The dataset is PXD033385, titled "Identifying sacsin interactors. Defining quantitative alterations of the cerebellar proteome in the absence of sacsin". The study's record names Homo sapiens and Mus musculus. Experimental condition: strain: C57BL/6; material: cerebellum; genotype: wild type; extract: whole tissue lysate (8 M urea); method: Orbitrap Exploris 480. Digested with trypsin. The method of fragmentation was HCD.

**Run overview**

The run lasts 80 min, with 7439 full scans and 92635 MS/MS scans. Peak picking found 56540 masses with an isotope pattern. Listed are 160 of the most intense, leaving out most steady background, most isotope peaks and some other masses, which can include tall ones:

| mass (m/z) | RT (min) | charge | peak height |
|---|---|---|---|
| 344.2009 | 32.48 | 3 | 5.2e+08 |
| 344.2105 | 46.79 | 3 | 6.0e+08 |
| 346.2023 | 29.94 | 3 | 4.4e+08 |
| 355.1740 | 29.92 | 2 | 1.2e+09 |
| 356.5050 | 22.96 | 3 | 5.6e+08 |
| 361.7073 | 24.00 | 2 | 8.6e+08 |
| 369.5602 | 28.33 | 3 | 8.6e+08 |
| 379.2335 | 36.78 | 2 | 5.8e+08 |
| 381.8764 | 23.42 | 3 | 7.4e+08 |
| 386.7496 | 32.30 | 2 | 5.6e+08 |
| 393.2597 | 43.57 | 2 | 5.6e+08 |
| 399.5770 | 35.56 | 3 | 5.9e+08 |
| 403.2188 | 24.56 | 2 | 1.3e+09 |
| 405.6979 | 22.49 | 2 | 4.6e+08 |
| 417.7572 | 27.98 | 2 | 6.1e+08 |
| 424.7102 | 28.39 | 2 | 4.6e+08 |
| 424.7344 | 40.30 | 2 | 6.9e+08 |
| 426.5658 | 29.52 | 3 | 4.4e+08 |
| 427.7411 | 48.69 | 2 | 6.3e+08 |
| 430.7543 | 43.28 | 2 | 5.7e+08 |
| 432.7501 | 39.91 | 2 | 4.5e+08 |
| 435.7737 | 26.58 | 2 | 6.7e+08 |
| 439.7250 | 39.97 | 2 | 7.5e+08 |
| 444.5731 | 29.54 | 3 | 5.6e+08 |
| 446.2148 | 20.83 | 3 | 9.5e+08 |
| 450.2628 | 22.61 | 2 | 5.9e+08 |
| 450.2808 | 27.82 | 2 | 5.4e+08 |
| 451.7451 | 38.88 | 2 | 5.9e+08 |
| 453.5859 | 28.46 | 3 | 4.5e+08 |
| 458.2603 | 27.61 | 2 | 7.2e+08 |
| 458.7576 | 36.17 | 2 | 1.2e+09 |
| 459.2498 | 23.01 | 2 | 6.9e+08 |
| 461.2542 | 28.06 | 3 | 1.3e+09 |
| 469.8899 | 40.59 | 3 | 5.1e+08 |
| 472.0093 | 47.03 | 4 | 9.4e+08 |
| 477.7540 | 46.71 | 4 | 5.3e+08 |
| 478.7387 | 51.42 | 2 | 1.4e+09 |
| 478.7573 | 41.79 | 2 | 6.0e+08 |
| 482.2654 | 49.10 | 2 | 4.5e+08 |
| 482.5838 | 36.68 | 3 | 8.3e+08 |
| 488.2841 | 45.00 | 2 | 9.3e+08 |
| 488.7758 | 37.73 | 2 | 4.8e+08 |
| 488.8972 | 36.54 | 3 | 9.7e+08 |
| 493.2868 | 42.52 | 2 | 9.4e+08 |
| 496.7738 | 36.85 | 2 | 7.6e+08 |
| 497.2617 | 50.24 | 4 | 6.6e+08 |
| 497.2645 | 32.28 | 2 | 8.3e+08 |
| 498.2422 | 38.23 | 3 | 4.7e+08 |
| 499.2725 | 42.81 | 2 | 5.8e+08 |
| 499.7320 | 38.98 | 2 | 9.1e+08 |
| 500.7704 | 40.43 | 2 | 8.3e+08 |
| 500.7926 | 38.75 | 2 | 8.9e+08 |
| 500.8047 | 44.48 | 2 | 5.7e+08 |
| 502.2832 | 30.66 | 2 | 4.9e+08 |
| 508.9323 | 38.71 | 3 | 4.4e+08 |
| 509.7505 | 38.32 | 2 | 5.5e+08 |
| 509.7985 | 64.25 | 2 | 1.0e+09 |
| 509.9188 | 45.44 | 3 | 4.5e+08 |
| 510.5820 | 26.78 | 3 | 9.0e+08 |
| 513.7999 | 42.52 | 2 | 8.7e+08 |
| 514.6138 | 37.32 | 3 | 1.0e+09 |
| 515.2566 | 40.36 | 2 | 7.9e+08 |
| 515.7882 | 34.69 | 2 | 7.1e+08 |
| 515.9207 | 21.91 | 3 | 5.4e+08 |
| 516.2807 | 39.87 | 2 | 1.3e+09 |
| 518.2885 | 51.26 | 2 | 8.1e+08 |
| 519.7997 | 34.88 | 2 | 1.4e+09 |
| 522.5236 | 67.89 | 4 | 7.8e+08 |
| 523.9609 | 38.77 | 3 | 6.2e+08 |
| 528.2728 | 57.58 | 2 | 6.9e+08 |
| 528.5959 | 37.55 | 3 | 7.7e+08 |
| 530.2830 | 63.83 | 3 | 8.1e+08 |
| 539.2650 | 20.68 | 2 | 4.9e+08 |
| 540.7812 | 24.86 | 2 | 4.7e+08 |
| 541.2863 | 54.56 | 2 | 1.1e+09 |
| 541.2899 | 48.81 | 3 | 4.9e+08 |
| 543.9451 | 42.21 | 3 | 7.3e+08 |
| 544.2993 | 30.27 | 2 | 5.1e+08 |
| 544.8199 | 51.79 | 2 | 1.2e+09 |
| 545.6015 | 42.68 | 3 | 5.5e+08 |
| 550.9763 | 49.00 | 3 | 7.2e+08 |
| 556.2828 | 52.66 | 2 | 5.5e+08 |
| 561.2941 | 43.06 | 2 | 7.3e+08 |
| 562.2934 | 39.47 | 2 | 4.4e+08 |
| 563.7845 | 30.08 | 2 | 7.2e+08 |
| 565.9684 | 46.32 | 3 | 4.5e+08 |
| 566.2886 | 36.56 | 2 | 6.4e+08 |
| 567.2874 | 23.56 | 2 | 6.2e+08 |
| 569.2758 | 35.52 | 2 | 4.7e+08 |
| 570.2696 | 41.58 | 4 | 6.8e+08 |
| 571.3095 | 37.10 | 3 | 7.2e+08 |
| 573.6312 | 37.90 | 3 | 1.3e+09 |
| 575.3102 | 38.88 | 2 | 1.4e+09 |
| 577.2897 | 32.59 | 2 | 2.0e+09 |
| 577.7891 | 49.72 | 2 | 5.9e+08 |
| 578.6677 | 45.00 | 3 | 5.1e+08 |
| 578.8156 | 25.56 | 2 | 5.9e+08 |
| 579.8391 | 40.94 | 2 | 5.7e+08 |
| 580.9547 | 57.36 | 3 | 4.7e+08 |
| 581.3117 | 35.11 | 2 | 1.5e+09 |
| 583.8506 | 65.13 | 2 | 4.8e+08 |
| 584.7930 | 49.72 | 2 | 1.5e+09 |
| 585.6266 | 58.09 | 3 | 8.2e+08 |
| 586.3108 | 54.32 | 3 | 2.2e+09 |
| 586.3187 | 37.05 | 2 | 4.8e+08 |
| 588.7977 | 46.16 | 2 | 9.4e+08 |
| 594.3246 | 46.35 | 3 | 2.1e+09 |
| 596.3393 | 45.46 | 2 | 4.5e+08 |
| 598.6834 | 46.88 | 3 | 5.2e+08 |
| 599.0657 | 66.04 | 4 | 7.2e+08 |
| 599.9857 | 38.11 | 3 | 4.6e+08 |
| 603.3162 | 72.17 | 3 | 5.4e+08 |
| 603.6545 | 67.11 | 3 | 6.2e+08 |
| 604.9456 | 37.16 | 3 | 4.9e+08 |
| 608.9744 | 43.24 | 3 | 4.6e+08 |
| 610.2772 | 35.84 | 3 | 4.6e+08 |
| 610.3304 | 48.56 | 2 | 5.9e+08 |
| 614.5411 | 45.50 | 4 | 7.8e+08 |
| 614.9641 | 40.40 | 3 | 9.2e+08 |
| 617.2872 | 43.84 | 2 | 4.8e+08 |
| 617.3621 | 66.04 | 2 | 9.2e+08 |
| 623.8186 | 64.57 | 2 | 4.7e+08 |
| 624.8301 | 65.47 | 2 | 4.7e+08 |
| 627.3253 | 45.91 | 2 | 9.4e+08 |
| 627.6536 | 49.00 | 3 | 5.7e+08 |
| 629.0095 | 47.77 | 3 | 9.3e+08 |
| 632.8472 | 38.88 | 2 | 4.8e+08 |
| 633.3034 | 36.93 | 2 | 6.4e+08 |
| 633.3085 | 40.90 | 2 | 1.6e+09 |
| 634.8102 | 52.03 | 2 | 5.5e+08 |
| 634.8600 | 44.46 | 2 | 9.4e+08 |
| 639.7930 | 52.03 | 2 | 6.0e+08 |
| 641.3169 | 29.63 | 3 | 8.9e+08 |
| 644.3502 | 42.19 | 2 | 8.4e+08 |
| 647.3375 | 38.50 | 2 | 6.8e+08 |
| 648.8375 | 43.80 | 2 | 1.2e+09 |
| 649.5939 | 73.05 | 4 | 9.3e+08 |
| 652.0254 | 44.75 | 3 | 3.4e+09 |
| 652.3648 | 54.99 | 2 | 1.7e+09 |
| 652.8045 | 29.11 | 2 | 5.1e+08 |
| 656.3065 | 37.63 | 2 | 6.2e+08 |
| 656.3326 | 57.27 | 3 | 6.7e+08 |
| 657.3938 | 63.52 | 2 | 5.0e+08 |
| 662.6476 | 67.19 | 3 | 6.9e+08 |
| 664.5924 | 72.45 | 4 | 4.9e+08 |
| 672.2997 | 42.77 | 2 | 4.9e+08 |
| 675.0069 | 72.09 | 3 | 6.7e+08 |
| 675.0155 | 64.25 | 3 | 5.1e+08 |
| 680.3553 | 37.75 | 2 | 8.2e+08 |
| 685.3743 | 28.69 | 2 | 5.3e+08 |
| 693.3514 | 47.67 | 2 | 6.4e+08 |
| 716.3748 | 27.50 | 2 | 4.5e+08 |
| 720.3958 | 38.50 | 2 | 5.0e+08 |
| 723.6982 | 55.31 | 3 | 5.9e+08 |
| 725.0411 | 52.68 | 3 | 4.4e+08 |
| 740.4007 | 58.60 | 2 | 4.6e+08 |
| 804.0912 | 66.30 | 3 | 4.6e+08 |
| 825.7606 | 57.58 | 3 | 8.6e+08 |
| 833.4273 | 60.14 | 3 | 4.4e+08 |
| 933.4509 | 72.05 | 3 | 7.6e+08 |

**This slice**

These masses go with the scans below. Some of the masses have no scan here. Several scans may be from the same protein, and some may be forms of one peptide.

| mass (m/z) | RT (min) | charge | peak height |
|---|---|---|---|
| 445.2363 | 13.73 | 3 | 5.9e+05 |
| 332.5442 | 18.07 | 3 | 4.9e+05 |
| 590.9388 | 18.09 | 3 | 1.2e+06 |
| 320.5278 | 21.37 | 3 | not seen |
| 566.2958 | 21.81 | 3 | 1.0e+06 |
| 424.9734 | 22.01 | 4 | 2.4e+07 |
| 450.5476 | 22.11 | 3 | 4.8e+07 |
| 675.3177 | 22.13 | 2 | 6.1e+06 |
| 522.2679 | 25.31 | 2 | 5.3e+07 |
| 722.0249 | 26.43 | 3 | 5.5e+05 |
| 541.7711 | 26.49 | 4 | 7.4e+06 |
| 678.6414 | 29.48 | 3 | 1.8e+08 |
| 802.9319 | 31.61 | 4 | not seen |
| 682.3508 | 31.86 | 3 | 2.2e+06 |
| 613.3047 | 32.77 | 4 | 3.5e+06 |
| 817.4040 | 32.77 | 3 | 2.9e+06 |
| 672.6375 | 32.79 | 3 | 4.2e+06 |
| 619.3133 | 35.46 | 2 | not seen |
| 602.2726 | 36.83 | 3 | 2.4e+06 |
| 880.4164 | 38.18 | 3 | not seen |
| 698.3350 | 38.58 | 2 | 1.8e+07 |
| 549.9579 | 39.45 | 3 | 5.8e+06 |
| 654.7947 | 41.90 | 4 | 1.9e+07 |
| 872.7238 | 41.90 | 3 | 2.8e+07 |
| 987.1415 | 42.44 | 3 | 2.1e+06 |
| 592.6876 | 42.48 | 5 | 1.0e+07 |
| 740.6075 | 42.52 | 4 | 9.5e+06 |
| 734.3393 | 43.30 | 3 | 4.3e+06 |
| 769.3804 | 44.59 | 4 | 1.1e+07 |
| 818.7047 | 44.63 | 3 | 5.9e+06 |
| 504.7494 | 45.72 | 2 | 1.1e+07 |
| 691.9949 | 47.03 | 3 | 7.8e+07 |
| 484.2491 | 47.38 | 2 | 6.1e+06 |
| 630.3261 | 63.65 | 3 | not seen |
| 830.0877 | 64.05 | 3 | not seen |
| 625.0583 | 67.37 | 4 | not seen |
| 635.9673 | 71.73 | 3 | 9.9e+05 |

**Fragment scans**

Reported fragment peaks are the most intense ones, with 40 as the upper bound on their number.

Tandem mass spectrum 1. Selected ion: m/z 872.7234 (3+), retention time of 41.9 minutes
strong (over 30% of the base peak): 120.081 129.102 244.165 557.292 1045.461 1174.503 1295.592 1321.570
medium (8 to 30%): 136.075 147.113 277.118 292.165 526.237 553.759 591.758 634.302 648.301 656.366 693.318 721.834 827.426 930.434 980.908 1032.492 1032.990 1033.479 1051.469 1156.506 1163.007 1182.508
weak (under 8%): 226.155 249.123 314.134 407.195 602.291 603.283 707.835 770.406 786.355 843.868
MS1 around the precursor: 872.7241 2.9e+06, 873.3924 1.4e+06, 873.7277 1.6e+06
Peak identities:
* 147.11 = y1
* 244.17 = y2
* 557.29 = y5
* 656.37 = y6
* 770.41 = y7
* 827.43 = y8
* 930.43 = y9
* 1045.46 = y10
* 1174.50 = y11
* 1321.57 = y12
* 1163.01 = y21++
* 292.17 = b2
* 407.20 = b3
* 693.32 = b6
* 1051.47 = b9
* 526.24 = b9++
* 1182.51 = b10
* 591.76 = b10++
* 1295.59 = b11
* 648.30 = b11++
* 721.83 = b12++
* 786.36 = b13++
* 843.87 = b14++
* 980.91 = b17++
* 129.10 = y1-H2O
* 226.16 = y2-H2O
* 249.12 = int(FE-CO)
* 277.12 = int(FE)
* 314.13 = int(PSE)
* 120.08 = F immonium
* 136.08 = Y immonium
Top candidate: YKDSAQKDDMIFEDCGNVPSEPK, probability 99%
Source protein: Sodium/potassium-transporting ATPase subunit beta-1 (Atp1b1, P14094)

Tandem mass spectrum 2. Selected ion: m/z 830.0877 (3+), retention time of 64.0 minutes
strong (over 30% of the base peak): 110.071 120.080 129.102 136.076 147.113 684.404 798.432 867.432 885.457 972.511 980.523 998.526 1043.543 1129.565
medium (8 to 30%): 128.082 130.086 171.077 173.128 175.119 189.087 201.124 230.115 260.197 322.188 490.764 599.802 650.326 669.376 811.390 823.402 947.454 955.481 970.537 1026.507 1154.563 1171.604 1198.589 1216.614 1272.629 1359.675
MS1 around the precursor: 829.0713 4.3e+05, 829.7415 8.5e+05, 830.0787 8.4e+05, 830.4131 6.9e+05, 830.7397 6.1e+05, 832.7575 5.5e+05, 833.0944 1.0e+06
Peak identities:
* 147.11 = y1
* 260.20 = y2
* 684.40 = y6
* 798.43 = y7
* 972.51 = y9
* 1043.54 = y10
* 1171.60 = y11
* 1272.63 = y12
* 1359.68 = y13
* 322.19 = b3
* 669.38 = b6
* 885.46 = b8
* 998.53 = b9
* 1129.57 = b10
* 1216.61 = b11
* 129.10 = y1-H2O
* 130.09 = y1-NH3
* 955.48 = y9-NH3
* 1026.51 = y10-NH3
* 1154.56 = y11-NH3
* 867.43 = b8-H2O
* 980.52 = b9-H2O
* 490.76 = b9-H2O++
* 1198.59 = b11-H2O
* 599.80 = b11-H2O++
* 650.33 = b12-H2O++
* 970.54 = a9
* 171.08 = int(ST-H2O)
* 173.13 = int(SL-CO)
* 189.09 = int(ST)
* 201.12 = int(SL)
* 230.12 = int(TQ)
* 110.07 = H immonium
* 120.08 = F immonium
Top candidate: LAHSLFESIMSTQASSNPNNVLK, probability 99%
Source protein: Phosphoribosylformylglycinamidine synthase (Pfas, Q5SUR0)

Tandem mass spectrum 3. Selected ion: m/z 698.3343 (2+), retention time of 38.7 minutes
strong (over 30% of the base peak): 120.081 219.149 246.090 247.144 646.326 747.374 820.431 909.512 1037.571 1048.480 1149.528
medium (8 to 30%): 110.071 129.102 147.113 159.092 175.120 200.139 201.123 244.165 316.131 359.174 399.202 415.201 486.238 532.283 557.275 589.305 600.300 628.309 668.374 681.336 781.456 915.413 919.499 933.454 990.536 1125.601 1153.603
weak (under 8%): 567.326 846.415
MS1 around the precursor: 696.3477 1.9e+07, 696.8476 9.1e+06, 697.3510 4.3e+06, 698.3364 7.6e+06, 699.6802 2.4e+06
Peak identities:
* 175.12 = y1
* 532.28 = y6
* 589.31 = y7
* 646.33 = y8
* 747.37 = y9
* 933.45 = y10
* 1048.48 = y11
* 1149.53 = y12
* 247.14 = b2
* 219.15 = a2
* 120.08 = F immonium
* 159.09 = W immonium
Top candidate: VFTS(+27.99)WTGGGAAASR, probability 90%
Source protein: Protease 1 (P15636, Achromobacter lyticus), a common contaminant

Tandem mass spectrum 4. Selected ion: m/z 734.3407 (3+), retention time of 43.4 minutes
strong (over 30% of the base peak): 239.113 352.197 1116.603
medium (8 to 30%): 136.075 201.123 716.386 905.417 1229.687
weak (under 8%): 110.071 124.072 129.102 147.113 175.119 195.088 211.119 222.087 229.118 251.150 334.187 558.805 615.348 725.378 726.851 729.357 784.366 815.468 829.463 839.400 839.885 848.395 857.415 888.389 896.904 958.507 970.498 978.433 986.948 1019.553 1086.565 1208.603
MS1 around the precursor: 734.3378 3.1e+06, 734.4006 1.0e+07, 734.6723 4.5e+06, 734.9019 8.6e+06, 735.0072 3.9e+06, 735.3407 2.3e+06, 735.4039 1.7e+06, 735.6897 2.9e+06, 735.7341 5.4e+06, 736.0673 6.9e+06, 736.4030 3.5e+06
Peak identities:
* 175.12 = y1
* 716.39 = y6
* 829.46 = y7
* 958.51 = y8
* 1086.57 = y9
* 726.85 = y12++
* 784.37 = y13++
* 848.40 = y14++
* 905.42 = y15++
* 986.95 = y16++
* 229.12 = b2
* 839.89 = y14-NH3++
* 896.90 = y15-NH3++
* 978.43 = y16-NH3++
* 201.12 = a2
* 110.07 = H immonium
* 136.08 = Y immonium
Top candidate: DLYNQDDNHQELGSFHIR, probability 99%
Source protein: Vacuolar protein sorting-associated protein 16 homolog (Vps16, Q920Q4)
Another precursor seems to contribute: THLPGFVEQAGALK, 2+, precursor 734.40. Ions: y1 147.11, b2 239.11, b3 352.20, y10 1019.55, y11 1116.60, b12 1208.60, y12 1229.69

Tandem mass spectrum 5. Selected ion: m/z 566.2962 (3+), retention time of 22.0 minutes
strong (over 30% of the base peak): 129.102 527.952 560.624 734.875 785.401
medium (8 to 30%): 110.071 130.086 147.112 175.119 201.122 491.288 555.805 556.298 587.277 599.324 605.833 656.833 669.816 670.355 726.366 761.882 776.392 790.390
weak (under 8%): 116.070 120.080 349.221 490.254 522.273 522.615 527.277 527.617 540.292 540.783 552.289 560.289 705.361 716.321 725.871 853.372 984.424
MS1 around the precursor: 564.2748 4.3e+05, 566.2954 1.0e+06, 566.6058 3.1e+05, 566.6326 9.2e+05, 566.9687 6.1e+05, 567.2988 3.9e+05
Peak identities:
* 175.12 = y1
* 491.29 = y8++
* 555.81 = y9++
* 656.83 = y11++
* 734.88 = y12++
* 527.95 = y13+++
* 587.28 = b5
* 716.32 = b6
* 853.37 = b7
* 669.82 = b11++
* 726.37 = b12++
* 761.88 = b13++
* 725.87 = y12-H2O++
* 201.12 = a2
* 560.29 = p-H2O+++
* 560.62 = p-NH3+++
* 110.07 = H immonium
Top candidate: DLRSDEHVRTELAR, probability 99%
Source protein: Rho-related GTP-binding protein RhoB (Rhob, P62746)

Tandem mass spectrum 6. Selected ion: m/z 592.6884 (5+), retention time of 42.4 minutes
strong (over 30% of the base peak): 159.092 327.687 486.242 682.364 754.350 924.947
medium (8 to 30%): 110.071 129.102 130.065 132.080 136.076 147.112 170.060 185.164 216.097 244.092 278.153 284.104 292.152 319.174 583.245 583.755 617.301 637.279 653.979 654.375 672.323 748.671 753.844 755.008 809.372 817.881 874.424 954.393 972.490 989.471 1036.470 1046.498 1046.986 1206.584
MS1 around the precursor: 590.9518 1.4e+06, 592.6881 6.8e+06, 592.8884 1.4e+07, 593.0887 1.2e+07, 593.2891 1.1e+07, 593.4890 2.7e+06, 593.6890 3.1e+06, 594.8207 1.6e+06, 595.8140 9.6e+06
Peak identities:
* 147.11 = y1
* 1036.47 = y8
* 1206.58 = y10
* 672.32 = y11++
* 753.84 = y12++
* 817.88 = y13++
* 874.42 = y14++
* 924.95 = y15++
* 989.47 = y16++
* 1046.50 = y17++
* 216.10 = b2
* 486.24 = b4
* 292.15 = b5++
* 682.36 = b6
* 129.10 = y1-H2O
* 809.37 = y13-NH3++
* 244.09 = int(NE)
* 110.07 = H immonium
* 136.08 = Y immonium
* 159.09 = W immonium
* 754.35 = y12++ 13C
Top candidate: NTRNPVWNETLQYHGITEEDMQRK, probability 99%
Source protein: Rabphilin-3A (Rph3a, P47708)

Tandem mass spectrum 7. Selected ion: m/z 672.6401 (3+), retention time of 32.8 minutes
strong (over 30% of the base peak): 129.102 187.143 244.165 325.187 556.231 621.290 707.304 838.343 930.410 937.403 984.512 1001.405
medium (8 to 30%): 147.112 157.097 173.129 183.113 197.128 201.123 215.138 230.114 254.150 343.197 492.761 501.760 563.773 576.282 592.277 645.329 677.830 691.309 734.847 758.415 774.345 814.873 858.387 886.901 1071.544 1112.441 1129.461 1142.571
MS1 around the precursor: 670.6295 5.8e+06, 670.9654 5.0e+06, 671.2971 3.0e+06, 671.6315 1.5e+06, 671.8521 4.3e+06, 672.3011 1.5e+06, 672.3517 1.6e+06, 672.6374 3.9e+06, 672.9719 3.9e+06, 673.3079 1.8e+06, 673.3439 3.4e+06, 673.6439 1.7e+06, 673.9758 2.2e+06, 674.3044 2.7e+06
Peak identities:
* 563.77 = y10++
* 621.29 = y11++
* 677.83 = y12++
* 734.85 = y13++
* 814.87 = y14++
* 858.39 = y15++
* 886.90 = y16++
* 930.41 = y17++
* 157.10 = b2
* 129.10 = a2
Top candidate: GVSGSC(+57.02)NIDVVC(+57.02)PE(-18.01)GDGRR, probability 20% or GVSGSC(+57.02)NIDVVC(+57.02)PEGD(-18.01)GRR, probability 15%
Source protein: Protease 1 (P15636, Achromobacter lyticus), a common contaminant, if the peptide is right

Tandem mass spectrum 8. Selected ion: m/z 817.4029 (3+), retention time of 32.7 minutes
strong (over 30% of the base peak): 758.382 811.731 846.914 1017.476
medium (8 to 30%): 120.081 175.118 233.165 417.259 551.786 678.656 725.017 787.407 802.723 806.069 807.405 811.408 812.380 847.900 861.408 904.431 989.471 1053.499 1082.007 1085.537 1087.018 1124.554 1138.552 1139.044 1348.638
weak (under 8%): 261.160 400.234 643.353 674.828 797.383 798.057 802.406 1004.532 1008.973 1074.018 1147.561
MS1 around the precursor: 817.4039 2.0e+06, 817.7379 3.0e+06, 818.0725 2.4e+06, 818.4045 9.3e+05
Peak identities:
* 175.12 = y1
* 1004.53 = y8
* 1348.64 = y11
* 674.83 = y11++
* 846.91 = y14++
* 904.43 = y15++
* 1017.48 = y17++
* 678.66 = y17+++
* 261.16 = b2
* 417.26 = b3
* 643.35 = b5
* 758.38 = b6
* 551.79 = b9++
* 797.38 = b13++
* 861.41 = b14++
* 989.47 = b16++
* 1053.50 = b17++
* 1082.01 = b18++
* 1138.55 = b19++
* 1008.97 = y17-NH3++
* 1087.02 = y18-NH3++
* 400.23 = b3-NH3
* 1085.54 = b9-NH3
* 233.17 = a2
* 811.41 = p-H2O+++
* 811.73 = p-NH3+++
* 120.08 = F immonium
* 1139.04 = b19++ 13C
Top candidate: FLRPEDSTRPSC(+57.02)FQQQQGLR, probability 99%
Source protein: Phosphoribosylformylglycinamidine synthase (Pfas, Q5SUR0)

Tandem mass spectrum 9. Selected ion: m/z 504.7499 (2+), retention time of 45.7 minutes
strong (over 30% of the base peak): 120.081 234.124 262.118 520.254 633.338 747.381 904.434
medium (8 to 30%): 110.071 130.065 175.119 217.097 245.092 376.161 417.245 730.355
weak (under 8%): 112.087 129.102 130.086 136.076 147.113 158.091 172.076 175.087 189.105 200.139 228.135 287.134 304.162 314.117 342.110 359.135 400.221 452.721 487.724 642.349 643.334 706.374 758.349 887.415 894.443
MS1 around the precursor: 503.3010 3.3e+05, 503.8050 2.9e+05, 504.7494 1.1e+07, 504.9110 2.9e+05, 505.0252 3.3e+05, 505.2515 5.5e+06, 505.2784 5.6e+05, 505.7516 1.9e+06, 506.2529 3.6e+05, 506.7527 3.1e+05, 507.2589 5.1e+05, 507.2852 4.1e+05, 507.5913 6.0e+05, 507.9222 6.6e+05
Peak identities:
* 175.12 = y1
* 304.16 = y2
* 417.25 = y3
* 520.25 = y4
* 633.34 = y5
* 747.38 = y6
* 894.44 = y7
* 262.12 = b2
* 376.16 = b3
* 158.09 = y1-NH3
* 287.13 = y2-NH3
* 400.22 = y3-NH3
* 730.36 = y6-NH3
* 245.09 = b2-NH3
* 359.14 = b3-NH3
* 234.12 = a2
* 200.14 = int(NI-CO)
* 228.14 = int(NI)
* 112.09 = R-NH3 immonium
* 120.08 = F immonium
Top candidate: NFNICLER, probability 99%
Source protein: Rabphilin-3A (Rph3a, P47708)

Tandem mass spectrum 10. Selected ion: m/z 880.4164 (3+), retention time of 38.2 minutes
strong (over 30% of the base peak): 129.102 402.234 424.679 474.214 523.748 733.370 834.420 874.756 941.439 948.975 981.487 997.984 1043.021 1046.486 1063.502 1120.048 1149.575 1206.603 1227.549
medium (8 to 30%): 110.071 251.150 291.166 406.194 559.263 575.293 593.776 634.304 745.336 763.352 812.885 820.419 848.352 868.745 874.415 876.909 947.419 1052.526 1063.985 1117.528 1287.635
Peak identities:
* 291.17 = y3
* 406.19 = y4
* 634.30 = y6
* 733.37 = y7
* 834.42 = y8
* 981.49 = y9
* 1052.53 = y10
* 1149.58 = y11
* 575.29 = y11++
* 1206.60 = y12
* 251.15 = b2
* 848.35 = b7
* 424.68 = b7++
* 947.42 = b8
* 474.21 = b8++
* 1046.49 = b9
* 523.75 = b9++
* 1117.53 = b10
* 559.26 = b10++
* 745.34 = b14++
* 129.10 = y1-H2O
* 1063.50 = y21-H2O++
* 593.78 = b11-H2O++
* 874.42 = p-NH3+++
* 110.07 = H immonium
* 874.76 = p-NH3+++ 13C
Top candidate: LHDEDHTVVASNNGPAFTVEVDGSK picked at isotope +1, probability 90%

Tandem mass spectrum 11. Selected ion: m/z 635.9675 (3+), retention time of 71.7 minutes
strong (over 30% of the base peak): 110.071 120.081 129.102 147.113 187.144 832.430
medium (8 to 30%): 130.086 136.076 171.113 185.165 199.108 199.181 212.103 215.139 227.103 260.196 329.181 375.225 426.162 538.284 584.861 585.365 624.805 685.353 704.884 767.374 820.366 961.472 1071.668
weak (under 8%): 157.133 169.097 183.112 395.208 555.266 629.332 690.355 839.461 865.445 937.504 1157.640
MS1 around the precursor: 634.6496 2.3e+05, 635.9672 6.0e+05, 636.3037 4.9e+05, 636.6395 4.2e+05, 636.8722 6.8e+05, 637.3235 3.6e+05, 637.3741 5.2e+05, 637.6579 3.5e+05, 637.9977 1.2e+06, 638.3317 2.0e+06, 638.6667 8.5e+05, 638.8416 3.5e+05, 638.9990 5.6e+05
Peak identities:
* 147.11 = y1
* 260.20 = y2
* 375.23 = y3
* 538.28 = y4
* 685.35 = y5
* 832.43 = y6
* 961.47 = y7
* 215.14 = b2
* 329.18 = b3
* 555.27 = b5
* 129.10 = y1-H2O
* 130.09 = y1-NH3
* 187.14 = a2
* 199.11 = int(PE-CO)
* 212.10 = int(NP)
* 227.10 = int(PE)
* 426.16 = int(FYD)
* 120.08 = F immonium
* 136.08 = Y immonium
Top candidate: TLNPEFNEEFFYDIK, probability 99%
Source protein: Rabphilin-3A (Rph3a, P47708)

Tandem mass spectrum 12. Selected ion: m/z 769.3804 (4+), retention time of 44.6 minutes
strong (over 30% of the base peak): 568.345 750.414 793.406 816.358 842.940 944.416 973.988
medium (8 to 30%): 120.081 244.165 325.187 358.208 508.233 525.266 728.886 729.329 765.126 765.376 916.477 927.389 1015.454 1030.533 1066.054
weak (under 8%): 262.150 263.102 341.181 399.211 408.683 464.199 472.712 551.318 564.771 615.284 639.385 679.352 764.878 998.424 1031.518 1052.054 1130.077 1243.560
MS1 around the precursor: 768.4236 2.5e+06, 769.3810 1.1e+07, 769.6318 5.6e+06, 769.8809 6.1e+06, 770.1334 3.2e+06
Peak identities:
* 262.15 = y2
* 399.21 = y3
* 615.28 = y5
* 729.33 = y6
* 816.36 = y7
* 408.68 = y7++
* 944.42 = y8
* 472.71 = y8++
* 1015.45 = y9
* 508.23 = y9++
* 564.77 = y10++
* 1243.56 = y11
* 679.35 = b11++
* 728.89 = b12++
* 793.41 = b13++
* 842.94 = b14++
* 916.48 = b15++
* 973.99 = b16++
* 1030.53 = b17++
* 1066.05 = b18++
* 1130.08 = b19++
* 927.39 = y8-NH3
* 464.20 = y8-NH3++
* 998.42 = y9-NH3
* 764.88 = p-H2O++++
* 765.13 = p-NH3++++
* 263.10 = int(FD)
* 120.08 = F immonium
* 765.38 = p-NH3++++ 13C
Top candidate: RFQELQRNPSTVEVFDLAQSNSEHSR, probability 99%
Source protein: Phosphoribosylformylglycinamidine synthase (Pfas, Q5SUR0)

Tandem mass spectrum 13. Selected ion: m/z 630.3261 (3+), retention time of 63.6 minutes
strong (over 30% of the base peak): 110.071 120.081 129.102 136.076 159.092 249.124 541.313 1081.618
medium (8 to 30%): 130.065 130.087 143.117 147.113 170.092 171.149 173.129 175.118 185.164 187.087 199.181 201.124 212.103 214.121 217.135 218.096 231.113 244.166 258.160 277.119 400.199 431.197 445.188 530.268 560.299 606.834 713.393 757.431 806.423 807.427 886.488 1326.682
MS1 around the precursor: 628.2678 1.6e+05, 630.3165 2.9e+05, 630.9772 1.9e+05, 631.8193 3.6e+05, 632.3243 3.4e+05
Peak identities:
* 147.11 = y1
* 757.43 = y6
* 1081.62 = y9
* 541.31 = y9++
* 606.83 = y10++
* 1326.68 = y11
* 713.39 = y12++
* 806.42 = y13++
* 277.12 = b2
* 129.10 = y1-H2O
* 130.09 = y1-NH3
* 445.19 = b3-H2O
* 249.12 = a2
* 212.10 = int(PN)
* 400.20 = int(WVN)
* 110.07 = H immonium
* 120.08 = F immonium
* 159.09 = W immonium
Top candidate: EFWVNMPNLMTHLKK picked at isotope +1, probability 99%
Source protein: SH3-containing GRB2-like protein 3-interacting protein 1 (Sgip1, Q8VD37)

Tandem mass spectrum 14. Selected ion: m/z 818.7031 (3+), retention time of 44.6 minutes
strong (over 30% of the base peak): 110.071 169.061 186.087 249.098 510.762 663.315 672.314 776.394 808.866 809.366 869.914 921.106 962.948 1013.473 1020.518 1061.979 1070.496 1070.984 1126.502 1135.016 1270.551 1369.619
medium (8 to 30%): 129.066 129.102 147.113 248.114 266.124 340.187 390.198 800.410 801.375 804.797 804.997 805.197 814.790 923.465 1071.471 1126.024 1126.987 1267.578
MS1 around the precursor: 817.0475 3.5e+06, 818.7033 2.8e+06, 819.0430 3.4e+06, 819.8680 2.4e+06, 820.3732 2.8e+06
Peak identities:
* 147.11 = y1
* 390.20 = y4
* 663.32 = y6
* 776.39 = y7
* 923.47 = y8
* 1020.52 = y9
* 510.76 = y9++
* 1267.58 = y11
* 869.91 = y15++
* 962.95 = y17++
* 1013.47 = y18++
* 1070.50 = y19++
* 1135.02 = y20++
* 186.09 = b2
* 129.10 = y1-H2O
* 1061.98 = y19-NH3++
* 1126.50 = y20-NH3++
* 169.06 = b2-NH3
Top candidate: GQENTGETRVDSC(+57.02)PFIC(+57.02)LGGEK, probability 99%
Source protein: Microtubule-associated protein (Map4, E9PZ43)

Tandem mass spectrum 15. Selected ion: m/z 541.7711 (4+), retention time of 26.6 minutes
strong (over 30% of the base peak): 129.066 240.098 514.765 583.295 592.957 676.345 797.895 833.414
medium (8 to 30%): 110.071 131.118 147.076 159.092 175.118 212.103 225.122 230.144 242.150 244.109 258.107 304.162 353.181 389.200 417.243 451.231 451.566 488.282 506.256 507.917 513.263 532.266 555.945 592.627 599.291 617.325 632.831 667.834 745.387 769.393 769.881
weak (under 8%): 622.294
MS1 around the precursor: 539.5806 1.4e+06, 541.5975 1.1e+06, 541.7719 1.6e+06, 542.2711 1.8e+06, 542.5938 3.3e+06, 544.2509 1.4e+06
Peak identities:
* 175.12 = y1
* 230.14 = y3++
* 514.77 = y9++
* 583.30 = y10++
* 389.20 = y10+++
* 632.83 = y11++
* 676.35 = y12++
* 451.23 = y12+++
* 769.39 = y13++
* 513.26 = y13+++
* 797.90 = y14++
* 532.27 = y14+++
* 833.41 = y15++
* 555.95 = y15+++
* 258.11 = b2
* 506.26 = y9-NH3++
* 667.83 = y12-NH3++
* 240.10 = b2-H2O
* 353.18 = b3-H2O
* 129.07 = int(AG)
* 242.15 = int(QL)
* 244.11 = int(GW)
* 110.07 = H immonium
* 159.09 = W immonium
* 451.57 = y12+++ 13C
Top candidate: EQLQAGWSVHPGAQTDRQR, probability 99%
Source protein: Rabphilin-3A (Rph3a, P47708)

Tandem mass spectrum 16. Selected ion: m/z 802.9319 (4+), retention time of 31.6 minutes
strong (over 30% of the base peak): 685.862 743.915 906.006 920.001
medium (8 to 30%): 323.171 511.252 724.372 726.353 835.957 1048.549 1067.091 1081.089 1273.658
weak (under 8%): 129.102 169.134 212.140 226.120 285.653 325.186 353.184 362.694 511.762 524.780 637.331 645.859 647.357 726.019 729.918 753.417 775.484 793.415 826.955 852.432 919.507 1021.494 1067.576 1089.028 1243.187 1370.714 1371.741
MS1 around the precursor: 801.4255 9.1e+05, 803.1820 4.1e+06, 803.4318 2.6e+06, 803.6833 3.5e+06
Peak identities:
* 285.65 = y6++
* 724.37 = y8
* 362.69 = y8++
* 852.43 = y9
* 1048.55 = y11
* 524.78 = y11++
* 1273.66 = y13
* 637.33 = y13++
* 1370.71 = y14
* 685.86 = y14++
* 645.86 = b13++
* 743.92 = b15++
* 835.96 = b17++
* 920.00 = b19++
* 1081.09 = b22++
* 753.42 = b23+++
* 1243.19 = b25++
* 826.96 = b17-H2O++
* 226.12 = int(PQ)
* 323.17 = int(PPQ)
* 325.19 = int(QPV)
* 353.18 = int(PSPA)
Top candidate: RANSVQAARPAPAPVPSPAPPQPVQPGPPGGSR, probability 90%
Source protein: Rabphilin-3A (Rph3a, P47708)

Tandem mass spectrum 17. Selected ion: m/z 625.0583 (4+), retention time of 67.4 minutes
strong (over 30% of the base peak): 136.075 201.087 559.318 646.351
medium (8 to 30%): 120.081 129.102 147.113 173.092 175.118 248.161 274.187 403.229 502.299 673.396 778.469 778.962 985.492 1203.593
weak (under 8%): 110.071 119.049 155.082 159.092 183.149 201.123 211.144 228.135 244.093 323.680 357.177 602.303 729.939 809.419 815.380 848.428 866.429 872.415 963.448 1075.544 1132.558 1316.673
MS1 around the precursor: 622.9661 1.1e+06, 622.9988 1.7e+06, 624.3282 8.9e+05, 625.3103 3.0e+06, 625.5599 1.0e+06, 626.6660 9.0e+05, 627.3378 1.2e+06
Peak identities:
* 175.12 = y1
* 274.19 = y2
* 403.23 = y3
* 502.30 = y4
* 559.32 = y5
* 646.35 = y6
* 323.68 = y6++
* 809.42 = y7
* 866.43 = y8
* 201.09 = b2
* 1203.59 = b10
* 602.30 = b10++
* 1316.67 = b11
* 848.43 = y8-H2O
* 963.45 = y9-H2O
* 173.09 = a2
* 228.14 = int(LN)
* 244.09 = int(NE)
* 357.18 = int(ELN)
* 120.08 = F immonium
* 136.08 = Y immonium
Top candidate: AELNEFLTRELAEDGYSGVEVR, probability 99%
Source protein: Small ribosomal subunit protein uS3 (Rps3, P62908)

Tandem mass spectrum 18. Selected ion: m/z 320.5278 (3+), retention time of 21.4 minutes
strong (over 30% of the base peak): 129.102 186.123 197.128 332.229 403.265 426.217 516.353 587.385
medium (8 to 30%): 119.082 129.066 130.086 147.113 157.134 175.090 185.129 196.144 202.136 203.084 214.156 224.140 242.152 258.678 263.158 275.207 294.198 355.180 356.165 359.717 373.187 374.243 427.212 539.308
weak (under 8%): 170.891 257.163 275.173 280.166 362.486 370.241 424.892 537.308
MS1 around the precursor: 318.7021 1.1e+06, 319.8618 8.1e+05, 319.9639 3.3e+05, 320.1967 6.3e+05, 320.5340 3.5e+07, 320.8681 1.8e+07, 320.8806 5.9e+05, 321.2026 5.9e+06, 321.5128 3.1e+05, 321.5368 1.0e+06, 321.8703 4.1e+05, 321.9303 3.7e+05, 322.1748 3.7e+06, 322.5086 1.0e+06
Peak identities:
* 147.11 = y1
* 275.21 = y2
* 332.23 = y3
* 403.27 = y4
* 202.14 = y4++
* 516.35 = y5
* 258.68 = y5++
* 587.39 = y6
* 294.20 = y6++
* 359.72 = y7++
* 242.15 = b2
* 373.19 = b3
* 129.10 = y1-H2O
* 130.09 = y1-NH3
* 224.14 = b2-H2O
* 355.18 = b3-H2O
* 356.17 = b3-NH3
* 426.22 = b4-H2O
* 214.16 = a2
* 129.07 = int(AG)
* 157.13 = int(AL-CO)
* 175.09 = int(MA-CO)
* 185.13 = int(AL)
* 186.12 = int(GK)
* 203.08 = int(MA)
* 257.16 = int(AGK)
* 370.24 = int(LAGK)
Top candidate: QLMALAGKK, probability 99%
Source protein: Microtubule-associated protein (Map4, E9PZ43)

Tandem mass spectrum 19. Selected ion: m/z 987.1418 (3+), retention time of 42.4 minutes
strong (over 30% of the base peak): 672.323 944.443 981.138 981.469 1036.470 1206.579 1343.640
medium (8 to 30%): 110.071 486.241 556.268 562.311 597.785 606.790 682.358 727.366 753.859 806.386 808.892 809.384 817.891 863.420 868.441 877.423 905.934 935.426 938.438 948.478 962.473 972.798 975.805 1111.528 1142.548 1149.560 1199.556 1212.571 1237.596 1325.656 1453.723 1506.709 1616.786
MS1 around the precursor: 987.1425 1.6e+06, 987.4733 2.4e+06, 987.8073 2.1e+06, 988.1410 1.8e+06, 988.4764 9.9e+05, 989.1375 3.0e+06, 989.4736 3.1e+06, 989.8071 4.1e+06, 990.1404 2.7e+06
Same neutral mass as scan 6, in a different charge state and at about the same time. The peaks in common include that scan's b4, b6, y8, y10, y11++, y12++ and y13++.
Peak identities:
* 562.31 = y4
* 806.39 = y6
* 935.43 = y7
* 1036.47 = y8
* 1149.56 = y9
* 1206.58 = y10
* 1343.64 = y11
* 672.32 = y11++
* 1506.71 = y12
* 753.86 = y12++
* 817.89 = y13++
* 1237.60 = y20++
* 486.24 = b4
* 682.36 = b6
* 868.44 = b7
* 1111.53 = b9
* 556.27 = b9++
* 1212.57 = b10
* 606.79 = b10++
* 1325.66 = b11
* 1453.72 = b12
* 727.37 = b12++
* 1616.79 = b13
* 808.89 = b13++
* 877.42 = b14++
* 905.93 = b15++
* 962.47 = b16++
* 1199.56 = b20++
* 809.38 = y13-NH3++
* 597.79 = b10-H2O++
* 981.14 = p-H2O+++
* 981.47 = p-NH3+++
* 110.07 = H immonium
Top candidate: NTRNPVWNETLQYHGITEEDMQRK, probability 99%
Source protein: Rabphilin-3A (Rph3a, P47708)

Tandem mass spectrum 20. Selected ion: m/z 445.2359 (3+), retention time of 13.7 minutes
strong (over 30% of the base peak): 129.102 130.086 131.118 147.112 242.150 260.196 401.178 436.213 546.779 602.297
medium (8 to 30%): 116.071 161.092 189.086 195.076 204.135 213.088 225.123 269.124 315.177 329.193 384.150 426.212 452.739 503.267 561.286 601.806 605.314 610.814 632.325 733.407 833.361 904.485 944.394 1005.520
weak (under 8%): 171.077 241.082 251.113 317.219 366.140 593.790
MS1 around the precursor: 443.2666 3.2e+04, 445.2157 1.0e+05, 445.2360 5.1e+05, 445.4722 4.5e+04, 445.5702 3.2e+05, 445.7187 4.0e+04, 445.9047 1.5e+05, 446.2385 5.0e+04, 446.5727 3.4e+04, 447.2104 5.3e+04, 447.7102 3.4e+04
Peak identities:
* 147.11 = y1
* 260.20 = y2
* 605.31 = y5
* 733.41 = y6
* 452.74 = y8++
* 1005.52 = y9
* 503.27 = y9++
* 546.78 = y10++
* 610.81 = y11++
* 242.15 = b2
* 129.10 = y1-H2O
* 130.09 = y1-NH3
* 601.81 = y11-H2O++
* 602.30 = y11-NH3++
* 225.12 = b2-NH3
* 161.09 = int(ST-CO)
* 171.08 = int(ST-H2O)
* 189.09 = int(ST)
Top candidate: LQSTGNKTEDLK, probability 99%
Source protein: Zinc finger RNA-binding protein (Zfr, O88532)

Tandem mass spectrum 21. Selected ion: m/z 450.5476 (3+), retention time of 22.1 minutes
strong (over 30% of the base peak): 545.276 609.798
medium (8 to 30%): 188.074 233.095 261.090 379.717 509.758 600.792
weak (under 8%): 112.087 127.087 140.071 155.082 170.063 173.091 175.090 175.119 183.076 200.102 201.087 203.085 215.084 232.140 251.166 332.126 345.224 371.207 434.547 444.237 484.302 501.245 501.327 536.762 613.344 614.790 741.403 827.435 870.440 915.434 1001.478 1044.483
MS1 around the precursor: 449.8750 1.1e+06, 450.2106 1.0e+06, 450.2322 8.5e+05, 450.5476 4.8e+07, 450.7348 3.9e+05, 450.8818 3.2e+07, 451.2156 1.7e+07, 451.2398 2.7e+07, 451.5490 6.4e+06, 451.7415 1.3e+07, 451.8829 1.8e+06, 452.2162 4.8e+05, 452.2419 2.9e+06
Peak identities:
* 175.12 = y1
* 232.14 = y2
* 345.22 = y3
* 501.33 = y4
* 251.17 = y4++
* 379.72 = y6++
* 444.24 = y7++
* 509.76 = y8++
* 545.28 = y9++
* 609.80 = y10++
* 261.09 = b2
* 332.13 = b3
* 484.30 = y4-NH3
* 613.34 = y5-NH3
* 741.40 = y6-NH3
* 371.21 = y6-NH3++
* 870.44 = y7-NH3
* 1001.48 = y8-NH3
* 501.25 = y8-NH3++
* 536.76 = y9-NH3++
* 600.79 = y10-H2O++
* 233.10 = a2
* 173.09 = int(EA-CO)
* 175.09 = int(AM-CO)
* 183.08 = int(EA-H2O)
* 201.09 = int(EA)
* 203.09 = int(AM)
* 112.09 = R-NH3 immonium
Top candidate: MEAMEQERIGR, probability 99%
Source protein: Rabphilin-3A (Rph3a, P47708)

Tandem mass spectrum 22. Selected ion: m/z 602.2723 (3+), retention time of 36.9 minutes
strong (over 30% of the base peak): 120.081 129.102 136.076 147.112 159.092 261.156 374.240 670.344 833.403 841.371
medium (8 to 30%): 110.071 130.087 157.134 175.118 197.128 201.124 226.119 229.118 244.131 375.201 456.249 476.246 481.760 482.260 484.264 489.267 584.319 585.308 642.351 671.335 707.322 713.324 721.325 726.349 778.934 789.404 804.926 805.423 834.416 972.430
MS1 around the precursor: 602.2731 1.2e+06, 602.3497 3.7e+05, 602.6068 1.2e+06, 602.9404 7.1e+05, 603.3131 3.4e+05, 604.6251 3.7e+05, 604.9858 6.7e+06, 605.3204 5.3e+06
Peak identities:
* 147.11 = y1
* 261.16 = y2
* 375.20 = y3
* 476.25 = y4
* 726.35 = y6
* 841.37 = y7
* 484.26 = b4
* 670.34 = b5
* 833.40 = b6
* 129.10 = y1-H2O
* 130.09 = y1-NH3
* 244.13 = y2-NH3
* 642.35 = a5
* 136.08 = Y immonium
* 159.09 = W immonium
Top candidate: NNRVWYMDSYTNNK, probability 99%
Source protein: Noelin-3 (Olfm3, P63056)

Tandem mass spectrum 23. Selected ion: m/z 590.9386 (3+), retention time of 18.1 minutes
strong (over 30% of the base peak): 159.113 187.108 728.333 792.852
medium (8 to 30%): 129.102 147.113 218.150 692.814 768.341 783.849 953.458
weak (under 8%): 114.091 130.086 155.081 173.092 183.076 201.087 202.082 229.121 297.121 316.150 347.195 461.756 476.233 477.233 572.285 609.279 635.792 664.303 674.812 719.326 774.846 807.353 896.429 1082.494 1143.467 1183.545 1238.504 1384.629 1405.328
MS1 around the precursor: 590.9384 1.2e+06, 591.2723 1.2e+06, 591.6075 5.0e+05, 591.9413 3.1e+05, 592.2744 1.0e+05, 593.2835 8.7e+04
Peak identities:
* 147.11 = y1
* 218.15 = y2
* 347.20 = y3
* 476.23 = y4
* 768.34 = y6
* 896.43 = y7
* 953.46 = y8
* 477.23 = y8++
* 1082.49 = y9
* 1183.55 = y10
* 635.79 = y11++
* 664.30 = y12++
* 1384.63 = y13
* 692.81 = y13++
* 728.33 = y14++
* 792.85 = y15++
* 187.11 = b2
* 316.15 = b3
* 129.10 = y1-H2O
* 130.09 = y1-NH3
* 719.33 = y14-H2O++
* 783.85 = y15-H2O++
* 159.11 = a2
* 173.09 = int(EA-CO)
* 183.08 = int(EA-H2O)
* 201.09 = int(EA)
* 202.08 = int(GGS)
Top candidate: SVEAGGSTEGKYEEEAK, probability 99%
Source protein: Solute carrier family 23 member 2 (Slc23a2, Q9EPR4)

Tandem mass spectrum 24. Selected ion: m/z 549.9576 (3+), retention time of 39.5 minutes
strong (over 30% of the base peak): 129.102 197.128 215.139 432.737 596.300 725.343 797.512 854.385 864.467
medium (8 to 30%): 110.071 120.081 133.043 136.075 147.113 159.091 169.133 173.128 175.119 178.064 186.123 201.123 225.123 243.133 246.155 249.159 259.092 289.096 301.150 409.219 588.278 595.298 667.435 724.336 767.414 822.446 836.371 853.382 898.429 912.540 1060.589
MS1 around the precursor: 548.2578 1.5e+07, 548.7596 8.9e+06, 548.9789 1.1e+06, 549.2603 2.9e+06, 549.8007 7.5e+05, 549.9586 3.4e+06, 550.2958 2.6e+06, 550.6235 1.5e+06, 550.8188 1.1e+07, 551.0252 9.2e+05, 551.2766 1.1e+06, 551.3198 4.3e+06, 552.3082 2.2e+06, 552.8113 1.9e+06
Peak identities:
* 175.12 = y1
* 767.41 = y7
* 864.47 = y8
* 432.74 = y8++
* 1060.59 = y10
* 289.10 = b2
* 588.28 = b5
* 133.04 = a1
* 409.22 = int(THIG)
* 110.07 = H immonium
Top candidate: C(+57.02)QSVLPVPSTHIGPR, probability 90%
Source protein: cGMP-dependent protein kinase 1 (Prkg1, P0C605)

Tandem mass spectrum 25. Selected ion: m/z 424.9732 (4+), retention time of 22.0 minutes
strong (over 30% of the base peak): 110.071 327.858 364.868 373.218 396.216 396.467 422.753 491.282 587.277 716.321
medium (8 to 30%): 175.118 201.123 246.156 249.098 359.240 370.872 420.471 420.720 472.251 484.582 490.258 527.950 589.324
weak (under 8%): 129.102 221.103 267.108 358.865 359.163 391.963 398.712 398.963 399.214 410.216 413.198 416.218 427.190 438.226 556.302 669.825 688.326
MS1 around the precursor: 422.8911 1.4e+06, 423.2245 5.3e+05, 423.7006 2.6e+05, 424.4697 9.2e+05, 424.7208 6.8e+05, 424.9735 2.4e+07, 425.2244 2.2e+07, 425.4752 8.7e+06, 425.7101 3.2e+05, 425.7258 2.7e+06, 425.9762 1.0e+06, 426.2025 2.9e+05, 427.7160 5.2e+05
The same neutral mass as scan 5, at another charge and at about the same time. Shared peaks include that scan's b5, b6, b11++, y1, y8++ and y13+++.
Peak identities:
* 175.12 = y1
* 246.16 = y2
* 359.24 = y3
* 589.32 = y5
* 373.22 = y6++
* 422.75 = y7++
* 491.28 = y8++
* 327.86 = y8+++
* 370.87 = y9+++
* 438.23 = y11+++
* 490.26 = y12+++
* 527.95 = y13+++
* 396.22 = y13++++
* 472.25 = b4
* 587.28 = b5
* 716.32 = b6
* 427.19 = b7++
* 669.83 = b11++
* 484.58 = b12+++
* 201.12 = a2
* 688.33 = a6
* 420.47 = p-H2O++++
* 420.72 = p-NH3++++
* 249.10 = int(EH-H2O)
* 267.11 = int(EH)
* 110.07 = H immonium
* 396.47 = y13++++ 13C
Top candidate: DLRSDEHVRTELAR, probability 99%
Source protein: Rho-related GTP-binding protein RhoB (Rhob, P62746)

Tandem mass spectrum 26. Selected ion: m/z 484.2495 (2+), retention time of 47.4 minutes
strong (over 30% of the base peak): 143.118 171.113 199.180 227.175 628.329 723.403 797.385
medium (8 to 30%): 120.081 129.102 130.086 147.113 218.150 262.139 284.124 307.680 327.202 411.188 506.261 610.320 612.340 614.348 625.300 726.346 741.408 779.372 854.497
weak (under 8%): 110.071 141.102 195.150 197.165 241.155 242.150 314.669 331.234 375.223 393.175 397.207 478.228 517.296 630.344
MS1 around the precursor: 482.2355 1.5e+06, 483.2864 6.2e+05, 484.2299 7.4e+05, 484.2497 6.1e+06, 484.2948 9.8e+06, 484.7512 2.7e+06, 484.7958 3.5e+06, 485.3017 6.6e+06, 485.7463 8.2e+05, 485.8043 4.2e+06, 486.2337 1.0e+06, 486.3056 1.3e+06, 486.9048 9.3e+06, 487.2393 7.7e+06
Peak identities:
* 147.11 = y1
* 262.14 = y2
* 375.22 = y3
* 478.23 = y4
* 625.30 = y5
* 726.35 = y6
* 797.39 = y7
* 171.11 = b2
* 242.15 = b3
* 129.10 = y1-H2O
* 130.09 = y1-NH3
* 779.37 = y7-H2O
* 143.12 = a2
* 120.08 = F immonium
Top candidate: GLATFCLDK, probability 99%
Source protein: Membrane-associated progesterone receptor component 1 (Pgrmc1, O55022) (or a close relative)

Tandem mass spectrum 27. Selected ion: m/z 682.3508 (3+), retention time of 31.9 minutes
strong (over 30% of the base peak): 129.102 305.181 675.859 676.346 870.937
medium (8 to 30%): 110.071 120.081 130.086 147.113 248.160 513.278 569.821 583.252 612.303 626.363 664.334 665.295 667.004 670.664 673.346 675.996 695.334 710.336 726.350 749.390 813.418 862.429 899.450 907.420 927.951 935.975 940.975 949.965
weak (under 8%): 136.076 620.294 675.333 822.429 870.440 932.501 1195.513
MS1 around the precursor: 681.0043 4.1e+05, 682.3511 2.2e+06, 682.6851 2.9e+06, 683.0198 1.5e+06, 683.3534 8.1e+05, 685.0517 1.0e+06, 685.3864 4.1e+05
Peak identities:
* 147.11 = y1
* 248.16 = y2
* 305.18 = y3
* 695.33 = y6
* 907.42 = y8
* 710.34 = y13++
* 626.36 = b5
* 513.28 = b9++
* 569.82 = b10++
* 675.86 = b12++
* 749.39 = b13++
* 813.42 = b14++
* 870.94 = b15++
* 899.45 = b16++
* 949.97 = b17++
* 129.10 = y1-H2O
* 130.09 = y1-NH3
* 935.98 = y17-H2O++
* 120.08 = b2-NH3++
* 862.43 = b15-NH3++
* 940.98 = b17-H2O++
* 676.35 = p-H2O+++
Top candidate: RVIQEGRGELPDFQDGTK, probability 99%
Source protein: AH receptor-interacting protein (Aip, O08915)

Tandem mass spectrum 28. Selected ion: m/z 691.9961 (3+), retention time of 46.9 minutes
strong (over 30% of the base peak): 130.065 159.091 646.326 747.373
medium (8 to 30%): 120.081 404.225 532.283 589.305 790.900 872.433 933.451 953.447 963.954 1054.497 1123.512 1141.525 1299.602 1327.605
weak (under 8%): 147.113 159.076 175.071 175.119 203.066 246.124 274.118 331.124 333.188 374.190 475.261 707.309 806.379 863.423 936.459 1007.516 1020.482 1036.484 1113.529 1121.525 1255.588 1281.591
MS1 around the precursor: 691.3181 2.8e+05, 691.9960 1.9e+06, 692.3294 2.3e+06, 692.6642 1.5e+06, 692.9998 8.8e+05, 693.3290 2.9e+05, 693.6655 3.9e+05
Against scan 3, this peptide measures about 678.31 Da heavier. Recurring here: scan 3's y1, y6, y7, y8, y9 and y10.
Peak identities:
* 175.12 = y1
* 333.19 = y3
* 404.23 = y4
* 475.26 = y5
* 532.28 = y6
* 589.31 = y7
* 646.33 = y8
* 747.37 = y9
* 374.19 = y9++
* 933.45 = y10
* 1020.48 = y11
* 1121.53 = y12
* 790.90 = y16++
* 872.43 = y17++
* 936.46 = y18++
* 203.07 = b2
* 331.12 = b3
* 707.31 = b6
* 806.38 = b7
* 953.45 = b8
* 1054.50 = b9
* 1141.53 = b10
* 1327.61 = b11
* 863.42 = y17-H2O++
* 1036.48 = b9-H2O
* 1123.51 = b10-H2O
* 175.07 = a2
* 1113.53 = a10
* 1299.60 = a11
* 159.08 = int(TG)
* 246.12 = int(SW-CO)
* 274.12 = int(SW)
* 120.08 = F immonium
* 159.09 = W immonium
Top candidate: SDQYGRVFTSWTGGGAAASR, probability 99%
Source protein: Protease 1 (P15636, Achromobacter lyticus), a common contaminant

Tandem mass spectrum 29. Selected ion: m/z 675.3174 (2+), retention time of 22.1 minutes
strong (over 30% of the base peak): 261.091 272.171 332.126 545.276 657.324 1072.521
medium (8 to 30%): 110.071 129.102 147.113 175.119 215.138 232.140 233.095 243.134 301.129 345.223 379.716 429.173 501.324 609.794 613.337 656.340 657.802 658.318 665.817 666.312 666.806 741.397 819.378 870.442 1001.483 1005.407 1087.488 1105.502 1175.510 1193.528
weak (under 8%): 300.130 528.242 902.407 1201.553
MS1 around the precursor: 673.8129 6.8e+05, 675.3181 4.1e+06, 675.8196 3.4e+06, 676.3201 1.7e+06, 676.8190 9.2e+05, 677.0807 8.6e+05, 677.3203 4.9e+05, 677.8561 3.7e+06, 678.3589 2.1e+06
Same neutral mass as scan 21, in a different charge state and at about the same time. Shared peaks include that scan's b3, y1, y2, y3, y4, y6++, y9++ and y10++.
Peak identities:
* 175.12 = y1
* 232.14 = y2
* 345.22 = y3
* 501.32 = y4
* 379.72 = y6++
* 545.28 = y9++
* 609.79 = y10++
* 261.09 = b2
* 332.13 = b3
* 1005.41 = b8
* 1175.51 = b10
* 613.34 = y5-NH3
* 741.40 = y6-NH3
* 870.44 = y7-NH3
* 1001.48 = y8-NH3
* 1072.52 = y9-NH3
* 1201.55 = y10-NH3
* 233.10 = a2
* 666.31 = p-H2O++
* 666.81 = p-NH3++
Top candidate: MEAMEQERIGR, probability 99%
Source protein: Rabphilin-3A (Rph3a, P47708)

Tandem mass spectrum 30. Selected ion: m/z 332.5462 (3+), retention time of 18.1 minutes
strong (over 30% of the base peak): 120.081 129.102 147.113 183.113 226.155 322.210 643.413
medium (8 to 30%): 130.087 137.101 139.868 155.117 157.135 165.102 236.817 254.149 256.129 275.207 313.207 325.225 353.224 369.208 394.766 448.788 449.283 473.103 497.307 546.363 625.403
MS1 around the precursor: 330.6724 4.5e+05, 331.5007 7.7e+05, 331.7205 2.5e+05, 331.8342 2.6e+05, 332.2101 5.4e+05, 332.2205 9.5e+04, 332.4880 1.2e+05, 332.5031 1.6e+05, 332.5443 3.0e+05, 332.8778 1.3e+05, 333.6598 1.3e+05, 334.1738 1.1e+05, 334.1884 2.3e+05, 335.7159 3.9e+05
Peak identities:
* 147.11 = y1
* 275.21 = y2
* 546.36 = y5
* 643.41 = y6
* 322.21 = y6++
* 254.15 = b3
* 129.10 = y1-H2O
* 130.09 = y1-NH3
* 625.40 = y6-H2O
* 313.21 = y6-H2O++
* 226.16 = a3
* 155.12 = int(T(-18.01)V-CO)
* 165.10 = int(T(-18.01)V-H2O)
* 183.11 = int(T(-18.01)V)
* 256.13 = int(PGT)
* 497.31 = int(PGTLK)
Top candidate: VAT(-18.01)VPGTLKK, probability 85%
Source protein: Large ribosomal subunit protein uL30 (Rpl7, P14148)

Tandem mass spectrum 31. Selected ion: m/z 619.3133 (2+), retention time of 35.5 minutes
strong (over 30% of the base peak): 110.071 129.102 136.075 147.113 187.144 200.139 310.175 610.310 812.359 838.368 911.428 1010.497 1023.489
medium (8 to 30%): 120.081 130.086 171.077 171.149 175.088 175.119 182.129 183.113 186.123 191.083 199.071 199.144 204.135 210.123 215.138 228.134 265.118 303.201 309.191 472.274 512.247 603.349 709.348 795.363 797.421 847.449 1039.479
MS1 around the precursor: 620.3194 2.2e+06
Peak identities:
* 147.11 = y1
* 838.37 = y7
* 1023.49 = y9
* 512.25 = y9++
* 215.14 = b2
* 129.10 = y1-H2O
* 130.09 = y1-NH3
* 187.14 = a2
* 610.31 = p-H2O++
* 120.08 = F immonium
Top candidate: TLGKGDWFGEK, probability 90%
Source protein: cGMP-dependent protein kinase 1 (Prkg1, P0C605)

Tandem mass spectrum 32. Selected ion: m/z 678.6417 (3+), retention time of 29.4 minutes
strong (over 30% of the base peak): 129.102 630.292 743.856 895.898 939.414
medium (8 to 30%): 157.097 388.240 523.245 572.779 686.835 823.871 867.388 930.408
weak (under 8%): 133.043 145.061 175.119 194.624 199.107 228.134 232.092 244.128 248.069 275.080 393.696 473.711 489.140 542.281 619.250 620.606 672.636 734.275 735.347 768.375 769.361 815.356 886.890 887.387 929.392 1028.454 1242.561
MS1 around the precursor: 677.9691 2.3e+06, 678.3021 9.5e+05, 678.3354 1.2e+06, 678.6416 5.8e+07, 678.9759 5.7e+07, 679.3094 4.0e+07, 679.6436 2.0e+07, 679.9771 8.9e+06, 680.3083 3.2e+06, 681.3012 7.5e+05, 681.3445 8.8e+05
Peak identities:
* 175.12 = y1
* 388.24 = y3
* 194.62 = y3++
* 393.70 = y7++
* 473.71 = y8++
* 523.25 = y9++
* 572.78 = y10++
* 630.29 = y11++
* 686.84 = y12++
* 743.86 = y13++
* 823.87 = y14++
* 867.39 = y15++
* 895.90 = y16++
* 939.41 = y17++
* 157.10 = b2
* 244.13 = b3
* 930.41 = b18++
* 542.28 = y5-H2O
* 768.38 = y7-H2O
* 769.36 = y7-NH3
* 929.39 = y8-NH3
* 1028.45 = y9-NH3
* 1242.56 = y11-NH3
* 735.35 = y13-NH3++
* 815.36 = y14-NH3++
* 886.89 = y16-H2O++
* 887.39 = y16-NH3++
* 129.10 = a2
* 672.64 = p-H2O+++
* 145.06 = int(SG)
* 228.13 = int(NI)
* 232.09 = int(SGS)
* 248.07 = int(SC(+57.02))
* 275.08 = int(C(+57.02)N)
* 133.04 = C(cam) immonium
Top candidate: GVSGSC(+57.02)NIDVVC(+57.02)PEGDGRR, probability 99%
Source protein: Protease 1 (P15636, Achromobacter lyticus), a common contaminant

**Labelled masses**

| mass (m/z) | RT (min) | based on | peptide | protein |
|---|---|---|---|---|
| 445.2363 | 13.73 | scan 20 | LQSTGNKTEDLK | Zfr |
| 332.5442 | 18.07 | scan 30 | VAT(-18.01)VPGTLKK | Rpl7 |
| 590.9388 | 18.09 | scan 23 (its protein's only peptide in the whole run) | SVEAGGSTEGKYEEEAK | Slc23a2 (rests on one peptide) |
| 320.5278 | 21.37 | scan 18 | QLMALAGKK | Map4 |
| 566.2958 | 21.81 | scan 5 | DLRSDEHVRTELAR | Rhob |
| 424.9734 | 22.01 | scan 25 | DLRSDEHVRTELAR | Rhob |
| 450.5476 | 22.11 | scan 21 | MEAMEQERIGR | Rph3a |
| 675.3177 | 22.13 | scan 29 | MEAMEQERIGR | Rph3a |
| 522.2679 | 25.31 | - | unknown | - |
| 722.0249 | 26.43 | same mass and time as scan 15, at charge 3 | EQLQAGWSVHPGAQTDRQR | Rph3a |
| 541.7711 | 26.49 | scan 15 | EQLQAGWSVHPGAQTDRQR | Rph3a |
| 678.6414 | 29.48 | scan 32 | GVSGSC(+57.02)NIDVVC(+57.02)PEGDGRR | Protease 1 (P15636) of Achromobacter lyticus, a contaminant |
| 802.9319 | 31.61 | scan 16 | RANSVQAARPAPAPVPSPAPPQPVQPGPPGGSR | Rph3a |
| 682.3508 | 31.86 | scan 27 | RVIQEGRGELPDFQDGTK | Aip |
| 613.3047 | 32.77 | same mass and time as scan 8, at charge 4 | FLRPEDSTRPSC(+57.02)FQQQQGLR | Pfas |
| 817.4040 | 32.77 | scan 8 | FLRPEDSTRPSC(+57.02)FQQQQGLR | Pfas |
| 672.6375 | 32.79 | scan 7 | GVSGSC(+57.02)NIDVVC(+57.02)PE(-18.01)GDGRR (only a guess) | Protease 1 (P15636) of Achromobacter lyticus, a contaminant, if the peptide is right |
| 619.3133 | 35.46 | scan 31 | TLGKGDWFGEK | Prkg1 |
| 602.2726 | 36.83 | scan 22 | NNRVWYMDSYTNNK | Olfm3 |
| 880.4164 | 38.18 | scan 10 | LHDEDHTVVASNNGPAFTVEVDGSK picked at isotope +1 | - |
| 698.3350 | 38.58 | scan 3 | VFTS(+27.99)WTGGGAAASR | Protease 1 (P15636) of Achromobacter lyticus, a contaminant |
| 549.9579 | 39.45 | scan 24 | C(+57.02)QSVLPVPSTHIGPR | Prkg1 |
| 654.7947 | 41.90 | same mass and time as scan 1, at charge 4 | YKDSAQKDDMIFEDCGNVPSEPK | Atp1b1 |
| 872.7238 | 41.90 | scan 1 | YKDSAQKDDMIFEDCGNVPSEPK | Atp1b1 |
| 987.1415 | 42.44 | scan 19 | NTRNPVWNETLQYHGITEEDMQRK | Rph3a |
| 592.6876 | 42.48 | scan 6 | NTRNPVWNETLQYHGITEEDMQRK | Rph3a |
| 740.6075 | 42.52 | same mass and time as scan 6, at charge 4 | NTRNPVWNETLQYHGITEEDMQRK | Rph3a |
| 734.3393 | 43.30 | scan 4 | DLYNQDDNHQELGSFHIR | Vps16 |
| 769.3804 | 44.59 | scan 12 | RFQELQRNPSTVEVFDLAQSNSEHSR | Pfas |
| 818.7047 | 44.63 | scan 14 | GQENTGETRVDSC(+57.02)PFIC(+57.02)LGGEK | Map4 |
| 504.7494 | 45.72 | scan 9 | NFNICLER | Rph3a |
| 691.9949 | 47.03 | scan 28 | SDQYGRVFTSWTGGGAAASR | Protease 1 (P15636) of Achromobacter lyticus, a contaminant |
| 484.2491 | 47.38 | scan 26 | GLATFCLDK | Pgrmc1 (or a close relative) |
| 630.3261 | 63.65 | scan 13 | EFWVNMPNLMTHLKK picked at isotope +1 | Sgip1 |
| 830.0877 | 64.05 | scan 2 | LAHSLFESIMSTQASSNPNNVLK | Pfas |
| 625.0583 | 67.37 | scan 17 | AELNEFLTRELAEDGYSGVEVR | Rps3 |
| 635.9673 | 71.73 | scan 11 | TLNPEFNEEFFYDIK | Rph3a |

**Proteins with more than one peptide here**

- Scans 2, 8 and 12: 3 peptides of Phosphoribosylformylglycinamidine synthase (Pfas, Q5SUR0). These scans cover residues 206-231, 246-268 and 283-302 of its 1337 residues.
- Scans 3, 28 and 32: 3 peptides of Protease 1 (P15636, Achromobacter lyticus), a common contaminant. These scans cover residues 206-224 and 429-448 of its 653 residues. Scan 7 may belong here too.
- Scans 6, 9, 11, 15, 16, 19, 21 and 29: 6 peptides of Rabphilin-3A (Rph3a, P47708). These scans cover residues 23-41, 64-74, 268-300, 440-463, 498-505 and 599-613 of its 681 residues.
- Scans 14 and 18: 2 peptides of Microtubule-associated protein (Map4, E9PZ43). These scans cover residues 433-463 of its 933 residues.
- Scans 24 and 31: 2 peptides of cGMP-dependent protein kinase 1 (Prkg1, P0C605). These scans cover residues 43-57 and 283-293 of its 671 residues.